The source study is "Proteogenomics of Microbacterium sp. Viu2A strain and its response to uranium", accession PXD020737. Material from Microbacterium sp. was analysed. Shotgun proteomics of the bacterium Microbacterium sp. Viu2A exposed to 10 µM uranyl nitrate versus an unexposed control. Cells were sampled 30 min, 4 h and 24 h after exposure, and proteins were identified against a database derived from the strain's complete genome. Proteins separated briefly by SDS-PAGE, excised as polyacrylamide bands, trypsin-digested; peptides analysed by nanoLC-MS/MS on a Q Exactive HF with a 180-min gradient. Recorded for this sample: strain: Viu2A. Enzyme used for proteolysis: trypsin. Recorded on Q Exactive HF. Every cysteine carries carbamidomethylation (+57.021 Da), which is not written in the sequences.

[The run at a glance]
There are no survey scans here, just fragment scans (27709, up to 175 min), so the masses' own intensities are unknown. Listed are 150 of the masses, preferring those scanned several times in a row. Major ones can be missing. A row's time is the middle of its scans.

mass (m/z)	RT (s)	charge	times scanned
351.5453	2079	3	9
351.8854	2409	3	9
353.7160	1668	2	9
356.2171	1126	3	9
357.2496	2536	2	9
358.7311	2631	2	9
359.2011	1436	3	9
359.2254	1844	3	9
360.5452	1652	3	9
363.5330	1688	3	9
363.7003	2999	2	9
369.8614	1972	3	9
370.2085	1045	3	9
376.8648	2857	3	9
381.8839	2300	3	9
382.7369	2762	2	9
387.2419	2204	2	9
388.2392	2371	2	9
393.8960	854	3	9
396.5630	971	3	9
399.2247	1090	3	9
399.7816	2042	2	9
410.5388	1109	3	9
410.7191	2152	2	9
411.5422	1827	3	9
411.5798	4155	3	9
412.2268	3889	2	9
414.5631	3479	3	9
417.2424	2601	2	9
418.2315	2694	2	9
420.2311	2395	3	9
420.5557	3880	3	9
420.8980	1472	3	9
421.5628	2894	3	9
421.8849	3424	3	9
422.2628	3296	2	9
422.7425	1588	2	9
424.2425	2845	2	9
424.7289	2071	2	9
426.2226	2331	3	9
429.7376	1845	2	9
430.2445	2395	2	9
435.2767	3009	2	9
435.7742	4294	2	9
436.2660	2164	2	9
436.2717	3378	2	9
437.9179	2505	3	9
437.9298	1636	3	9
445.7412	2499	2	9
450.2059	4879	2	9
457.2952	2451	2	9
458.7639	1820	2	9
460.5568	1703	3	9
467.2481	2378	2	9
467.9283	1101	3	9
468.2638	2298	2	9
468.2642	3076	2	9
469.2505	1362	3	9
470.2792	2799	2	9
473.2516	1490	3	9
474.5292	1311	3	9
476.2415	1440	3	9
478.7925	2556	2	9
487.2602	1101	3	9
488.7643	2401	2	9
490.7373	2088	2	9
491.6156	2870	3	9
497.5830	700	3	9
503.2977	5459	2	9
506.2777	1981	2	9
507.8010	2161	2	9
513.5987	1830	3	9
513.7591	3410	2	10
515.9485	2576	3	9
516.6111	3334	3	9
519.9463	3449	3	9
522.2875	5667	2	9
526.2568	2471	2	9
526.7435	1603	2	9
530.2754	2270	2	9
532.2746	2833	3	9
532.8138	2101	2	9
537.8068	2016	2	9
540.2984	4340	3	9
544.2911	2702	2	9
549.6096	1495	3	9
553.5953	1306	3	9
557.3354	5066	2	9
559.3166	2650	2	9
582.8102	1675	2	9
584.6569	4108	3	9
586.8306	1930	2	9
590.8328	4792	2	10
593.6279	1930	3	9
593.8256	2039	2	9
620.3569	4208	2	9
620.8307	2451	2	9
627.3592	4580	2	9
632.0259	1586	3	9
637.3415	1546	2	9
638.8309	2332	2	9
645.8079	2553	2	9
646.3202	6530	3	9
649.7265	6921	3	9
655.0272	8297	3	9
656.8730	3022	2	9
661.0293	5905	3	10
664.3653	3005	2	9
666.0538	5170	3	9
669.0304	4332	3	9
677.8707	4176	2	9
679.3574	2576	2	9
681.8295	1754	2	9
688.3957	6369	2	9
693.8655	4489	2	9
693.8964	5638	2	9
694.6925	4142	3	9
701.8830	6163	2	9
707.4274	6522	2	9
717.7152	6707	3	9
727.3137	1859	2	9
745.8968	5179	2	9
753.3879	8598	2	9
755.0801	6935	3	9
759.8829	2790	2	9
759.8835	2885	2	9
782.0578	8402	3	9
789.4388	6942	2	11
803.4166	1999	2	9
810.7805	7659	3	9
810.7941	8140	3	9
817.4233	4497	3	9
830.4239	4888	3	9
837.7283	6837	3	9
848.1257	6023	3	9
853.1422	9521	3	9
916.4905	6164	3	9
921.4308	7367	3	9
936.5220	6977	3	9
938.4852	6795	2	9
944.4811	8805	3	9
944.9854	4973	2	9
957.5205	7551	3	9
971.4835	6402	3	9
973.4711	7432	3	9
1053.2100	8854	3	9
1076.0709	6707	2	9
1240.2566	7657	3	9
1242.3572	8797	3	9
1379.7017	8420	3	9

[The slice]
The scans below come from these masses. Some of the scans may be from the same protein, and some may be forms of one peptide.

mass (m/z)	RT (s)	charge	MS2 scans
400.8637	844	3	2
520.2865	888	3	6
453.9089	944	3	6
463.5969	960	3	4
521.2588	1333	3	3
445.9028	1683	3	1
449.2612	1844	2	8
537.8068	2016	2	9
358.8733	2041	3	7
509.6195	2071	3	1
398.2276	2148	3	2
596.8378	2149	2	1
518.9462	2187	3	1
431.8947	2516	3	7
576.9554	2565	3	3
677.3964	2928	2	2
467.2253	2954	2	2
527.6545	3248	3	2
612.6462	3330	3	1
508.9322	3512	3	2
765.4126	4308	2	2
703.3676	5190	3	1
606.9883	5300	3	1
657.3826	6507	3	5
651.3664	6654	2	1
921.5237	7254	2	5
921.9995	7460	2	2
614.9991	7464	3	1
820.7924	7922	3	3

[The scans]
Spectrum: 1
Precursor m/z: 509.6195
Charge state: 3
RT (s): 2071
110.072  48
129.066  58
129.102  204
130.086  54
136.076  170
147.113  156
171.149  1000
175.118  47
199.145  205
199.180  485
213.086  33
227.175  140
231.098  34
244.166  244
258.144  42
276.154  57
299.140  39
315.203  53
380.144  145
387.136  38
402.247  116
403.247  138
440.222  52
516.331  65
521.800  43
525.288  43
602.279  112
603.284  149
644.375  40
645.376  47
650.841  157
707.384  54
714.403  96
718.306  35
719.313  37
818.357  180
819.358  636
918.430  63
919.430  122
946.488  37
Best candidate: LLEEAEKAKAEAPK [99%]
Source protein: Membrane protein insertase YidC (yidC, A0AAD3ZX60, Microbacterium maritypicum)
Fragment matches:
- y1-H2O, 129.102
- y1-NH3, 130.086
- y1, 147.113
- a2, 199.180
- b2, 227.175
- y2, 244.166
- y5++, 258.144
- y3, 315.203
- y10++, 521.800
- y12++, 650.841
- y13++, 707.384

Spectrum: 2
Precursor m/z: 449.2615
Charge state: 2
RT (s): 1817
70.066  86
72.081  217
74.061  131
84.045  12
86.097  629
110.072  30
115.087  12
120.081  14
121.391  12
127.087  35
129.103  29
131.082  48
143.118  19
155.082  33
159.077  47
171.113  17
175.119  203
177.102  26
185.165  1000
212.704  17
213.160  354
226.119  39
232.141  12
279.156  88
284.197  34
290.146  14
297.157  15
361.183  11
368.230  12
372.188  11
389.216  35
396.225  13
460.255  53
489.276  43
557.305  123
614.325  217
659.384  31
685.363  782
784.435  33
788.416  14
Best candidate: LVAGPAVDR [99%]
Source protein: L-glutamate gamma-semialdehyde dehydrogenase (F6W70_01005, A0AAD3ZZ11, Microbacterium maritypicum)
Fragment matches:
- imm(P), 70.066
- imm(V), 72.081
- imm(L/I), 86.097
- int GP-CO, 127.087
- int VA-CO, 143.118
- int GP, 155.082
- int VA, 171.113
- y1, 175.119
- a2, 185.165
- b2, 213.160
- int AGP, 226.119
- y5++, 279.156
- b3, 284.197
- y2, 290.146
- int AGPA, 297.157
- y3-NH3, 372.188
- y3, 389.216
- y4, 460.255
- y5, 557.305
- y6, 614.325
- y7, 685.363
- y8, 784.435

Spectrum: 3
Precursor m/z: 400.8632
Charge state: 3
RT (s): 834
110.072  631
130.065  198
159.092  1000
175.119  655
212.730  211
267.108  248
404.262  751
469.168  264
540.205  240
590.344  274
Best candidate: HESDAAWTKR [99%]
Source protein: L-glutamate gamma-semialdehyde dehydrogenase (F6W70_01005, A0AAD3ZZ11, Microbacterium maritypicum)
Fragment matches:
- imm(H), 110.072
- imm(W), 159.092
- y1, 175.119
- b2, 267.108
- y3, 404.262
- b4, 469.168
- b5, 540.205
- y4, 590.344

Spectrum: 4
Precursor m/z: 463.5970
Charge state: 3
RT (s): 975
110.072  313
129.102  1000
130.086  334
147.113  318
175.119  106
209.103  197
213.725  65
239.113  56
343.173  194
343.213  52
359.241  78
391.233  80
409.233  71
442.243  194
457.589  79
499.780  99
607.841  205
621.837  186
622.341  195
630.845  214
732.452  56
Best candidate: RGEVSGAGRKPFK [90%]
Source protein: Large ribosomal subunit protein uL4 (rplD, A0A4Y4B138, Microbacterium maritypicum)
Fragment matches:
- y1-H2O, 129.102
- y1-NH3, 130.086
- y1, 147.113
- b3, 343.173
- y3, 391.233
- b4, 442.243
- prec-H2O+++, 457.589
- b10++, 499.780
- y12-H2O++, 607.841
- b12++, 621.837
- b12++ iso1, 622.341
- y6, 732.452

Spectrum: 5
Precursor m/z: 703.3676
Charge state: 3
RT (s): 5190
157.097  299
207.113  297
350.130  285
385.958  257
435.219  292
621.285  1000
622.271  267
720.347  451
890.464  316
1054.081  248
Best candidate: GVSFDLEAGKTLGIVGESGSGK [60%]
Source protein: ABC transporter ATP-binding protein (F6W70_09615, A0AAD4A036, Microbacterium maritypicum), if the peptide is right
Fragment matches:
- b2, 157.097
- y5, 435.219
- y7, 621.285
- y8, 720.347
- y10, 890.464

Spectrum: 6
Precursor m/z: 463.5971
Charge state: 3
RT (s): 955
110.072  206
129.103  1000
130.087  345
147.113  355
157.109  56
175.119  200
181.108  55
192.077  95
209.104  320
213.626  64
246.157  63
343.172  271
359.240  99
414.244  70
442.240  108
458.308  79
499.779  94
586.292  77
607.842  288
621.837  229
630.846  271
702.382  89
Same precursor as scan 4 and at about the same time. Recurring here: scan 4's b3, b4, b10++, b12++ and y1.
Best candidate: RGEVSGAGRKPFK [90%]
Source protein: Large ribosomal subunit protein uL4 (rplD, A0A4Y4B138, Microbacterium maritypicum)
Fragment matches:
- y1-H2O, 129.103
- y1-NH3, 130.087
- y1, 147.113
- b3, 343.172
- a4, 414.244
- b4, 442.240
- b10++, 499.779
- b6, 586.292
- b12++, 621.837

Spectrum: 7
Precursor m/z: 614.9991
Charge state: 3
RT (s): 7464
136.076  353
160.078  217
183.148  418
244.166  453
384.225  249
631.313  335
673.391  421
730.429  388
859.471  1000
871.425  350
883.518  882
Best candidate: MTVADIISEPLSAIGTPK [60%]
Source protein: ABC transporter ATP-binding protein (F6W70_09615, A0AAD4A036, Microbacterium maritypicum), if the peptide is right
Fragment matches:
- y2, 244.166
- y4-H2O, 384.225
- b6, 631.313
- y7, 673.391
- y9, 883.518

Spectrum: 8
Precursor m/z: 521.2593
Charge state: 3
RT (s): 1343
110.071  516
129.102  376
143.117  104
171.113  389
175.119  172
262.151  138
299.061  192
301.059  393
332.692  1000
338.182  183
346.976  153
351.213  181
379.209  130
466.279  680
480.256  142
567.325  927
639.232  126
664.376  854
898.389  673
Best candidate: LGAHTTSDDPTKYR [99%]
Source protein: Thiamine pyrophosphate-dependent dehydrogenase E1 component subunit alpha (NMQ05_17420, A0ACD4B616, Microbacterium maritypicum)
Fragment matches:
- imm(H), 110.071
- a2, 143.117
- b2, 171.113
- y1, 175.119
- y5++, 332.692
- y2, 338.182
- a4, 351.213
- b4, 379.209
- y3, 466.279
- b5, 480.256
- y4, 567.325
- y5, 664.376
- b9, 898.389

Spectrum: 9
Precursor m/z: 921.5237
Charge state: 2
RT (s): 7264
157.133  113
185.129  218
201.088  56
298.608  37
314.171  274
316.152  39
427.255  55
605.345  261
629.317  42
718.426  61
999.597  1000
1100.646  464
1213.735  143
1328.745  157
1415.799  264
Best candidate: LAELSDITPALLPGYLR [99%]
Source protein: L-glutamate gamma-semialdehyde dehydrogenase (F6W70_01005, A0AAD3ZZ11, Microbacterium maritypicum)
Fragment matches:
- a2, 157.133
- b2, 185.129
- int AE, 201.088
- b3, 314.171
- int LSD, 316.152
- b4, 427.255
- y5, 605.345
- b6, 629.317
- y6, 718.426
- y9, 999.597
- y10, 1100.646
- y11, 1213.735
- y12, 1328.745
- y13, 1415.799

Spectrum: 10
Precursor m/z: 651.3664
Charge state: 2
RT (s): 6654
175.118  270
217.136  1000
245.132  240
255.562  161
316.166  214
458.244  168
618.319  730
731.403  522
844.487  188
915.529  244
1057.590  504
Best candidate: MIAAALLGALSDR [99%]
Source protein: Large ribosomal subunit protein uL4 (rplD, A0A4Y4B138, Microbacterium maritypicum)
Fragment matches:
- y1, 175.118
- a2, 217.136
- b2, 245.132
- b3, 316.166
- b5, 458.244
- y6, 618.319
- y7, 731.403
- y8, 844.487
- y9, 915.529
- y11, 1057.590

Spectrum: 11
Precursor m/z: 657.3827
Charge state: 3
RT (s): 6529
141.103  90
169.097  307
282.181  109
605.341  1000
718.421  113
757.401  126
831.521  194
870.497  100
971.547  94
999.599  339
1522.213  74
Relative to scan 9, this peptide measures about 128.09 Da heavier. Recurring here: that scan's y5, y6 and y9. Shifted by that mass: scan 9's b6 to 757.401 (b7 here).
Best candidate: KLAELSDITPALLPGYLR [90%]
Source protein: L-glutamate gamma-semialdehyde dehydrogenase (F6W70_01005, A0AAD3ZZ11, Microbacterium maritypicum)
Fragment matches:
- int PA-CO, 141.103
- int PA, 169.097
- int PAL, 282.181
- y5, 605.341
- y6, 718.421
- b7, 757.401
- y7, 831.521
- b8, 870.497
- b9, 971.547
- y9, 999.599

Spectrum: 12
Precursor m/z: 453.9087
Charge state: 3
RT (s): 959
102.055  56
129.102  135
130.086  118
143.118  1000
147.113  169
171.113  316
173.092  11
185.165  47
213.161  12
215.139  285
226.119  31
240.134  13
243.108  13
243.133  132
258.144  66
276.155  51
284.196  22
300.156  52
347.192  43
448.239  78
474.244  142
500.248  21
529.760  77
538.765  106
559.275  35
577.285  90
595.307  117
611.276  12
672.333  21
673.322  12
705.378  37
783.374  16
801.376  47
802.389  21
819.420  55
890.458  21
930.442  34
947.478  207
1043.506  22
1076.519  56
Best candidate: AVLEGANKETAEK [99%]
Source protein: 50S ribosomal protein L7/L12 (rplL, A0ACD4B4M9, Microbacterium maritypicum)
Fragment matches:
- imm(E), 102.055
- y1-H2O, 129.102
- y1-NH3, 130.086
- a2, 143.118
- y1, 147.113
- b2, 171.113
- int TA, 173.092
- int VL-CO, 185.165
- int VL, 213.161
- int LE-CO, 215.139
- int GAN, 243.108
- int LE, 243.133
- y2-H2O, 258.144
- y2, 276.155
- b3, 284.196
- int LEG, 300.156
- y3, 347.192
- y4, 448.239
- y9++, 474.244
- y10-H2O++, 529.760
- y10++, 538.765
- y5-H2O, 559.275
- y5, 577.285
- y11++, 595.307
- y6, 705.378
- y7-NH3, 802.389
- y7, 819.420
- y8, 890.458
- y9, 947.478
- y10, 1076.519

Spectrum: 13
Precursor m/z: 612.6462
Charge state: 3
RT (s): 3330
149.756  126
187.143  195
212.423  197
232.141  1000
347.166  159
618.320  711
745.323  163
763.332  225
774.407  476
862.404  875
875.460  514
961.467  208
Best candidate: SRPYGDSVVTGVGTIN[Deamidated]GR [90%]
Source protein: Acyl-CoA carboxylase subunit beta (PWF71_05670, A0AAJ5VDB9, Microbacterium maritypicum)
Fragment matches:
- y2, 232.141
- y3, 347.166
- y6, 618.320
- b7-H2O, 745.323
- b7, 763.332
- y8, 774.407
- b8, 862.404
- y9, 875.460
- b9, 961.467

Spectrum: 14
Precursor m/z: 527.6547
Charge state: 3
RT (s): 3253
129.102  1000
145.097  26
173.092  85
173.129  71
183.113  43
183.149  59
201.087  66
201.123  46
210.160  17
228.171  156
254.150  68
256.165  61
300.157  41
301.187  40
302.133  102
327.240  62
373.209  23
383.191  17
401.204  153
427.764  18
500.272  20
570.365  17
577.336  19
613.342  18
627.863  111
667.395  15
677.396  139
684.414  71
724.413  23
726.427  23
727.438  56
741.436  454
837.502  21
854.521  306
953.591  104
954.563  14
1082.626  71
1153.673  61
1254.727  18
Best candidate: VKVTAEVIGNLRGPK [99%]
Source protein: 50S ribosomal protein L21 (rplU, A0ACD4BAA8, Microbacterium maritypicum)
Fragment matches:
- y1-H2O, 129.102
- int TA-CO, 145.097
- int TA, 173.092
- int VT-CO, 173.129
- int VT-H2O, 183.113
- int AE, 201.087
- int VT, 201.123
- b2-H2O, 210.160
- b2, 228.171
- int AEV, 300.157
- y3, 301.187
- int TAE, 302.133
- b3, 327.240
- int VTAE, 401.204
- y8++, 427.764
- y11++, 577.336
- y12++, 627.863
- y6-NH3, 667.395
- y13++, 677.396
- y6, 684.414
- y7-NH3, 724.413
- b7, 727.438
- y7, 741.436
- y8-NH3, 837.502
- y8, 854.521
- y9, 953.591
- y10, 1082.626
- y11, 1153.673
- y12, 1254.727

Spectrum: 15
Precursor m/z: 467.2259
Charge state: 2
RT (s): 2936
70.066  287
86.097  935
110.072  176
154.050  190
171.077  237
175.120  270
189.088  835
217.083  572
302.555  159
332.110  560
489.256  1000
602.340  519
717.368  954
Best candidate: SEDLGWAR [99%]
Source protein: SGNH/GDSL hydrolase family protein (F6W70_08090, A0AAD3ZZT0, Microbacterium maritypicum)
Fragment matches:
- imm(L/I), 86.097
- y1, 175.120
- a2, 189.088
- b2, 217.083
- b3, 332.110
- y4, 489.256
- y5, 602.340
- y6, 717.368

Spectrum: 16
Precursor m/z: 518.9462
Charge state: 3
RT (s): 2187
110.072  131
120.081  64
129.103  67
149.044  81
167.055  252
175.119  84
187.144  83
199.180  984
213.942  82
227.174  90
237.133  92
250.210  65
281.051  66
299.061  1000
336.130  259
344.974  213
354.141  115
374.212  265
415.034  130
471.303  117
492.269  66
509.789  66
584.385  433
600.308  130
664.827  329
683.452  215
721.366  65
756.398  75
Best candidate: LIESEARPVADAAGR [99%]
Source protein: Molybdopterin molybdenumtransferase (F6W70_11390, A0AAD3X0P7, Microbacterium maritypicum)
Fragment matches:
- y1, 175.119
- a2, 199.180
- b2, 227.174
- y4, 374.212
- y10++, 492.269
- y12++, 600.308
- y13++, 664.827
- y14++, 721.366
- y8, 756.398

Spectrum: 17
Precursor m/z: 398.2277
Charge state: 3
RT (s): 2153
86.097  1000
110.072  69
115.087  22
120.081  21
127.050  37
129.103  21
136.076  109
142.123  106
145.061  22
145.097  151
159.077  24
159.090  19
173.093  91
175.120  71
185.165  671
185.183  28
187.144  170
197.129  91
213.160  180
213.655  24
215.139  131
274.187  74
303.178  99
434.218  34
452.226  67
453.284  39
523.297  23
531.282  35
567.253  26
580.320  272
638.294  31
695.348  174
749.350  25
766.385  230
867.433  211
Best candidate: LVITADGGYRK [99%]
Source protein: Acetyl-coenzyme A synthetase (acsA, A0A4Y4B1X9, Microbacterium maritypicum)
Fragment matches:
- imm(L/I), 86.097
- y1-H2O, 129.103
- imm(Y), 136.076
- int TA-CO, 145.097
- int TA, 173.093
- a2, 185.165
- int IT-CO, 187.144
- int IT-H2O, 197.129
- b2, 213.160
- int IT, 215.139
- y8++, 434.218
- y4, 523.297
- y5, 580.320
- y6, 695.348
- y7, 766.385
- y8, 867.433

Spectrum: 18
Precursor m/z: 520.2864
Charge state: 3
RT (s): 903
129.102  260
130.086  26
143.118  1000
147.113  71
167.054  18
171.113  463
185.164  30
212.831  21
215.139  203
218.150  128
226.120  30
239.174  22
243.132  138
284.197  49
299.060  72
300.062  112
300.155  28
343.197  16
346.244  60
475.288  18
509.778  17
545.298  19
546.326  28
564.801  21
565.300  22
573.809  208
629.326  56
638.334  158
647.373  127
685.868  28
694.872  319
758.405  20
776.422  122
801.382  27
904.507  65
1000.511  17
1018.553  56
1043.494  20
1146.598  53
Relative to scan 12, this peptide measures about 199.13 Da heavier. Shared peaks include scan 12's b2, b3 and y1. Moved by the same mass: scan 12's y2 to 475.288 (y4 here), y3 to 546.326 (y5 here), y4 to 647.373 (y6 here), y5 to 776.422 (y7 here), y6 to 904.507 (y8 here).
Best candidate: AVLEGANKETAEKAK [99%]
Source protein: 50S ribosomal protein L7/L12 (rplL, A0ACD4B4M9, Microbacterium maritypicum)
Fragment matches:
- y1-H2O, 129.102
- y1-NH3, 130.086
- a2, 143.118
- y1, 147.113
- b2, 171.113
- int LE-CO, 215.139
- y2, 218.150
- int LE, 243.132
- b3, 284.197
- int LEG, 300.155
- y3, 346.244
- y4, 475.288
- y9++, 509.778
- y10++, 545.298
- y5, 546.326
- y11-H2O++, 564.801
- y11-NH3++, 565.300
- y11++, 573.809
- y12-H2O++, 629.326
- y12++, 638.334
- y6, 647.373
- y13-H2O++, 685.868
- y13++, 694.872
- y7-H2O, 758.405
- y7, 776.422
- y8, 904.507
- y9, 1018.553
- y11, 1146.598

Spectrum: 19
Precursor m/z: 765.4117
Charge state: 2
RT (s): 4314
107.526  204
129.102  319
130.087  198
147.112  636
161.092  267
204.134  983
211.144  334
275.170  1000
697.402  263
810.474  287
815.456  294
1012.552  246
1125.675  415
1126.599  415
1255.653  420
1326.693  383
Best candidate: RGQLIEIMANEAGK [99%]
Source protein: L-glutamate gamma-semialdehyde dehydrogenase (F6W70_01005, A0AAD3ZZ11, Microbacterium maritypicum)
Fragment matches:
- y1-H2O, 129.102
- y1-NH3, 130.087
- y1, 147.112
- y2, 204.134
- y3, 275.170
- b6, 697.402
- b7, 810.474
- b9, 1012.552
- b10, 1126.599
- b11, 1255.653
- b12, 1326.693

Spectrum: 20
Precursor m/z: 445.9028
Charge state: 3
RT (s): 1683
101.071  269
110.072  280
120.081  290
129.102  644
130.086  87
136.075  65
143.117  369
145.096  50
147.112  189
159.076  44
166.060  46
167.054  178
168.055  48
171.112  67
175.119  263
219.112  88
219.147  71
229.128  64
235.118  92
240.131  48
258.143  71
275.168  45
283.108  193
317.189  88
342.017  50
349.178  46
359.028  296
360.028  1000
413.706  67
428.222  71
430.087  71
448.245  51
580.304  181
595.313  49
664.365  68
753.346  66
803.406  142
Best candidate: GLQPHAHFVSSR [99%]
Source protein: GTPase HflX (hflX, A0AAD3X4J4, Microbacterium maritypicum)
Fragment matches:
- imm(Q), 101.071
- imm(H), 110.072
- imm(F), 120.081
- a2, 143.117
- b2, 171.112
- y1, 175.119
- y3, 349.178
- y4, 448.245
- y5, 595.313
- y7, 803.406

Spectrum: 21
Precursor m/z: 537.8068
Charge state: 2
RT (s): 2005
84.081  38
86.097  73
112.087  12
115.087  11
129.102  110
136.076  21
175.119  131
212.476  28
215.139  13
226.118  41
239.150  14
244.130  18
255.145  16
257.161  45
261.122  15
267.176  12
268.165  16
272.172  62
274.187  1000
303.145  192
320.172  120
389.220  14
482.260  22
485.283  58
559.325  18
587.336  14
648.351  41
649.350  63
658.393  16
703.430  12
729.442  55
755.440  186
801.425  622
Best candidate: YRPVAVDVR [99%]
Source protein: L-glutamate gamma-semialdehyde dehydrogenase (F6W70_01005, A0AAD3ZZ11, Microbacterium maritypicum)
Fragment matches:
- imm(R-NH3), 112.087
- imm(Y), 136.076
- y1, 175.119
- y2-NH3, 257.161
- int PVA, 268.165
- y2, 274.187
- b2-NH3, 303.145
- b2, 320.172
- y3, 389.220
- int PVAVD, 482.260
- y5, 559.325
- b5, 587.336
- y6, 658.393
- y7, 755.440
- b7, 801.425

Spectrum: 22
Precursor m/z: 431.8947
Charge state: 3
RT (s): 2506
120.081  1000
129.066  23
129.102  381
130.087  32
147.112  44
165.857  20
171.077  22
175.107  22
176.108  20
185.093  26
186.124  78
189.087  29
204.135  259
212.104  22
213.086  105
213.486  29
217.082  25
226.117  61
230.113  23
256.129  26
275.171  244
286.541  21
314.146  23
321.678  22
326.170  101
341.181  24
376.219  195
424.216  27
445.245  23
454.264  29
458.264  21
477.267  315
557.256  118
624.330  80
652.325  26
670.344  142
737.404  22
Best candidate: TDKPDLFTTAGK [99%]
Source protein: Acyl-CoA carboxylase subunit beta (PWF71_05670, A0AAJ5VDB9, Microbacterium maritypicum)
Fragment matches:
- imm(F), 120.081
- int AG, 129.066
- y1-H2O, 129.102
- y1-NH3, 130.087
- y1, 147.112
- int PD-CO, 185.093
- y2-H2O, 186.124
- a2, 189.087
- y2, 204.135
- int TAG-H2O, 212.104
- int PD, 213.086
- b2, 217.082
- int TAG, 230.113
- y3, 275.171
- int PDL, 326.170
- int DKP, 341.181
- y4, 376.219
- b4-H2O, 424.216
- int KPDL, 454.264
- y5, 477.267
- b5, 557.256
- y6, 624.330
- b6-H2O, 652.325
- b6, 670.344

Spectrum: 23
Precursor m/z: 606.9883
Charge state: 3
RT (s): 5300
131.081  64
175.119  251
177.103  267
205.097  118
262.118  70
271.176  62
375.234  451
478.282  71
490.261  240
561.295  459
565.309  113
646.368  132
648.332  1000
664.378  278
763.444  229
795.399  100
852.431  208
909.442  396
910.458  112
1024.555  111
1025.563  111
Best candidate: VGAIHSVVFGGFSADSLR [75%]; IGAVHSVVFGGFSADSLR [15%]
The evidence is split between these peptides.
Source protein: Acetyl-coenzyme A synthetase (acsA, A0A4Y4B1X9, Microbacterium maritypicum), if the peptide is right
Fragment matches for the first candidate:
- y1, 175.119
- int FG-CO, 177.103
- int FG, 205.097
- int FGG, 262.118
- y2-NH3, 271.176
- y3, 375.234
- b5, 478.282
- y4, 490.261
- y5, 561.295
- b6, 565.309
- b7-H2O, 646.368
- y6, 648.332
- b7, 664.378
- b8, 763.444
- y7, 795.399
- y9, 909.442
- b11, 1024.555
- b11 iso1, 1025.563

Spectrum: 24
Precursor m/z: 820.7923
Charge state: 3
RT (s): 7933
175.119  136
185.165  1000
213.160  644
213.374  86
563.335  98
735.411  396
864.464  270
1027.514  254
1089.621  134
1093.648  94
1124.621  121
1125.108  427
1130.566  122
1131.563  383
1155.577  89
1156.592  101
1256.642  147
Best candidate: LVAGPAVDRVILTGAYETAQLFR [90%]
Source protein: L-glutamate gamma-semialdehyde dehydrogenase (F6W70_01005, A0AAD3ZZ11, Microbacterium maritypicum)
Fragment matches:
- y1, 175.119
- a2, 185.165
- b2, 213.160
- y4, 563.335
- y6, 735.411
- y7, 864.464
- y8, 1027.514
- y21++, 1124.621
- y10, 1155.577
- y11, 1256.642

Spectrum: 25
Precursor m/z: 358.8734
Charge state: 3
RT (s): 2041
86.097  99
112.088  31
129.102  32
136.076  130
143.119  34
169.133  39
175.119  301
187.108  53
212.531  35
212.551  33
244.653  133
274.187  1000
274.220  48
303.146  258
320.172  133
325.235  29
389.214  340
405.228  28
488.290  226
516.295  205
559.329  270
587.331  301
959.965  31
The same neutral mass as scan 21, in a different charge state. Shared peaks include scan 21's b2, b5, y1, y2, y3 and y5.
Best candidate: YRPVAVDVR [99%]
Source protein: L-glutamate gamma-semialdehyde dehydrogenase (F6W70_01005, A0AAD3ZZ11, Microbacterium maritypicum)
Fragment matches:
- imm(R-NH3), 112.088
- imm(Y), 136.076
- y1, 175.119
- y2, 274.187
- b2-NH3, 303.146
- b2, 320.172
- y3, 389.214
- y4, 488.290
- b4, 516.295
- y5, 559.329
- b5, 587.331

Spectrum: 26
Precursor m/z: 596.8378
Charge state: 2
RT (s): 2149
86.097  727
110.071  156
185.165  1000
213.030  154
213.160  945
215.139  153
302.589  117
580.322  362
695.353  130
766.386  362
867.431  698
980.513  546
Same neutral mass as scan 17, in a different charge state and at about the same time. Recurring here: that scan's b2, y5, y6, y7 and y8.
Best candidate: LVITADGGYRK [99%]
Source protein: Acetyl-coenzyme A synthetase (acsA, A0A4Y4B1X9, Microbacterium maritypicum)
Fragment matches:
- imm(L/I), 86.097
- a2, 185.165
- b2, 213.160
- int IT, 215.139
- y5, 580.322
- y6, 695.353
- y7, 766.386
- y8, 867.431
- y9, 980.513

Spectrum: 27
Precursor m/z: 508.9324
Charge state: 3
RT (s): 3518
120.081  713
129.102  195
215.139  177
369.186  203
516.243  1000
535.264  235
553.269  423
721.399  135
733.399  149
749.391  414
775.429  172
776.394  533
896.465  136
Best candidate: RPDPSPVFLPERD [90%]
Source protein: SGNH/GDSL hydrolase family protein (F6W70_08090, A0AAD3ZZT0, Microbacterium maritypicum)
Fragment matches:
- imm(F), 120.081
- b3, 369.186
- y4, 516.243
- b5-H2O, 535.264
- b5, 553.269
- a7, 721.399
- b7, 749.391
- y6, 776.394
- b8, 896.465

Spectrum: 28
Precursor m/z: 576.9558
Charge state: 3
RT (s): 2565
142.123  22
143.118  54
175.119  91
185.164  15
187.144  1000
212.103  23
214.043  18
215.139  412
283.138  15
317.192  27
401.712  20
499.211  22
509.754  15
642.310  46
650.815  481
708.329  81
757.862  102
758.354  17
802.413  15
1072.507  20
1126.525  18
Best candidate: TLVDPNATDEAREAAR [99%]
Source protein: Small ribosomal subunit protein uS14 (rpsN, A0A147F112, Microbacterium testaceum)
Fragment matches:
- y1, 175.119
- a2, 187.144
- int PN, 212.103
- b2, 215.139
- int PNA, 283.138
- y3, 317.192
- y7++, 401.712
- int PNATD, 499.211
- y9++, 509.754
- b12++, 642.310
- y12++, 650.815
- y13++, 708.329
- y14++, 757.862
- y7, 802.413
- y10-NH3, 1072.507

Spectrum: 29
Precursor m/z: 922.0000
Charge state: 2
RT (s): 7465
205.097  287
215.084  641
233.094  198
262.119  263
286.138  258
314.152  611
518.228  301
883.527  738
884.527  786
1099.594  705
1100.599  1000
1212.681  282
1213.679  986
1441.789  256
Best candidate: MTVADIISEPLSAIGTPK [90%]
Source protein: ABC transporter ATP-binding protein (F6W70_09615, A0AAD4A036, Microbacterium maritypicum)
Fragment matches:
- a2, 205.097
- b2-H2O, 215.084
- b2, 233.094
- int VAD, 286.138
- b3-H2O, 314.152
- b5, 518.228
- y9, 883.527
- y9 iso1, 884.527
- y11, 1099.594
- y12, 1212.681
- b14, 1441.789

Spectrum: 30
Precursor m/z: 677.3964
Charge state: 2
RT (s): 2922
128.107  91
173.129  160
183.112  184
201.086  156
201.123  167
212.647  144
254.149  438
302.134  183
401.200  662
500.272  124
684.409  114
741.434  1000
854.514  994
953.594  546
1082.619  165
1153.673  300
Relative to scan 14, the neutral mass is about 227.16 Da lighter. The peaks in common include that scan's y6, y7, y8, y9, y10 and y11. Moved by the same mass: that scan's b7 to 500.272 (b5 here).
Best candidate: VTAEVIGNLRGPK [99%]
Source protein: 50S ribosomal protein L21 (rplU, A0ACD4BAA8, Microbacterium maritypicum)
Fragment matches:
- a2, 173.129
- b2-H2O, 183.112
- int AE, 201.086
- b2, 201.123
- b3-H2O, 254.149
- int TAE, 302.134
- b4, 401.200
- b5, 500.272
- y6, 684.409
- y7, 741.434
- y8, 854.514
- y9, 953.594
- y10, 1082.619
- y11, 1153.673

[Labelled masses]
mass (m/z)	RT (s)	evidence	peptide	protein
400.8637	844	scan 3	HESDAAWTKR	L-glutamate gamma-semialdehyde dehydrogenase (A0AAD3ZZ11)
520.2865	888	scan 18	AVLEGANKETAEKAK	rplL
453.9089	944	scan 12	AVLEGANKETAEK	rplL
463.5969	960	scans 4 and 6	RGEVSGAGRKPFK	rplD
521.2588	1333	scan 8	LGAHTTSDDPTKYR	Thiamine pyrophosphate-dependent dehydrogenase E1 component subunit alpha (A0ACD4B616)
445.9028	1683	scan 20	GLQPHAHFVSSR	hflX
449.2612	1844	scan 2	LVAGPAVDR	L-glutamate gamma-semialdehyde dehydrogenase (A0AAD3ZZ11)
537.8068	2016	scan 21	YRPVAVDVR	L-glutamate gamma-semialdehyde dehydrogenase (A0AAD3ZZ11)
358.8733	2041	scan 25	YRPVAVDVR	L-glutamate gamma-semialdehyde dehydrogenase (A0AAD3ZZ11)
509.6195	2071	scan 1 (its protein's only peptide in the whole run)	LLEEAEKAKAEAPK	yidC (rests on one peptide)
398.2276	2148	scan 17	LVITADGGYRK	acsA
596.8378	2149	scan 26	LVITADGGYRK	acsA
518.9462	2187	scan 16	LIESEARPVADAAGR	Molybdopterin molybdenumtransferase (A0AAD3X0P7)
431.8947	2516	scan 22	TDKPDLFTTAGK	Acyl-CoA carboxylase subunit beta (A0AAJ5VDB9)
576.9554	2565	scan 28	TLVDPNATDEAREAAR	rpsN
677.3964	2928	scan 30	VTAEVIGNLRGPK	rplU
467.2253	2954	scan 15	SEDLGWAR	SGNH/GDSL hydrolase family protein (A0AAD3ZZT0)
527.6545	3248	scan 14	VKVTAEVIGNLRGPK	rplU
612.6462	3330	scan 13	SRPYGDSVVTGVGTIN[Deamidated]GR	Acyl-CoA carboxylase subunit beta (A0AAJ5VDB9)
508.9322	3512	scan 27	RPDPSPVFLPERD	SGNH/GDSL hydrolase family protein (A0AAD3ZZT0)
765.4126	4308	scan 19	RGQLIEIMANEAGK	L-glutamate gamma-semialdehyde dehydrogenase (A0AAD3ZZ11)
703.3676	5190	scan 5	GVSFDLEAGKTLGIVGESGSGK (uncertain)	ABC transporter ATP-binding protein (A0AAD4A036), if the peptide is right
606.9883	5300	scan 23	VGAIHSVVFGGFSADSLR (uncertain)	acsA, if the peptide is right
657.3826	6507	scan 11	KLAELSDITPALLPGYLR	L-glutamate gamma-semialdehyde dehydrogenase (A0AAD3ZZ11)
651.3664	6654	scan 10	MIAAALLGALSDR	rplD
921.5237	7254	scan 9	LAELSDITPALLPGYLR	L-glutamate gamma-semialdehyde dehydrogenase (A0AAD3ZZ11)
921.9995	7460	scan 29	MTVADIISEPLSAIGTPK	ABC transporter ATP-binding protein (A0AAD4A036)
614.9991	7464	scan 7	MTVADIISEPLSAIGTPK (uncertain)	ABC transporter ATP-binding protein (A0AAD4A036), if the peptide is right
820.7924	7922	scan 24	LVAGPAVDRVILTGAYETAQLFR	L-glutamate gamma-semialdehyde dehydrogenase (A0AAD3ZZ11)

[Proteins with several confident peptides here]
- Scans 2, 3, 9, 11, 19, 21, 24 and 25: 7 peptides of L-glutamate gamma-semialdehyde dehydrogenase (F6W70_01005, A0AAD3ZZ11, Microbacterium maritypicum). These scans cover residues 70-87, 567-580, 690-712, 1018-1026 and 1074-1083 of its 1156 residues.
- Scans 4, 6 and 10: 2 peptides of Large ribosomal subunit protein uL4 (rplD, A0A4Y4B138, Microbacterium maritypicum). These scans cover residues 58-70 and 109-121 of its 220 residues.
- Scans 12 and 18: 2 peptides of 50S ribosomal protein L7/L12 (rplL, A0ACD4B4M9, Microbacterium maritypicum). These scans cover residues 100-114 of its 127 residues.
- Scans 13 and 22: 2 peptides of Acyl-CoA carboxylase subunit beta (PWF71_05670, A0AAJ5VDB9, Microbacterium maritypicum). These scans cover residues 5-16 and 79-96 of its 532 residues.
- Scans 14 and 30: 2 peptides of 50S ribosomal protein L21 (rplU, A0ACD4BAA8, Microbacterium maritypicum). These scans cover residues 57-71 of its 102 residues.
- Scans 15 and 27: 2 peptides of SGNH/GDSL hydrolase family protein (F6W70_08090, A0AAD3ZZT0, Microbacterium maritypicum). These scans cover residues 232-239 and 263-275 of its 275 residues.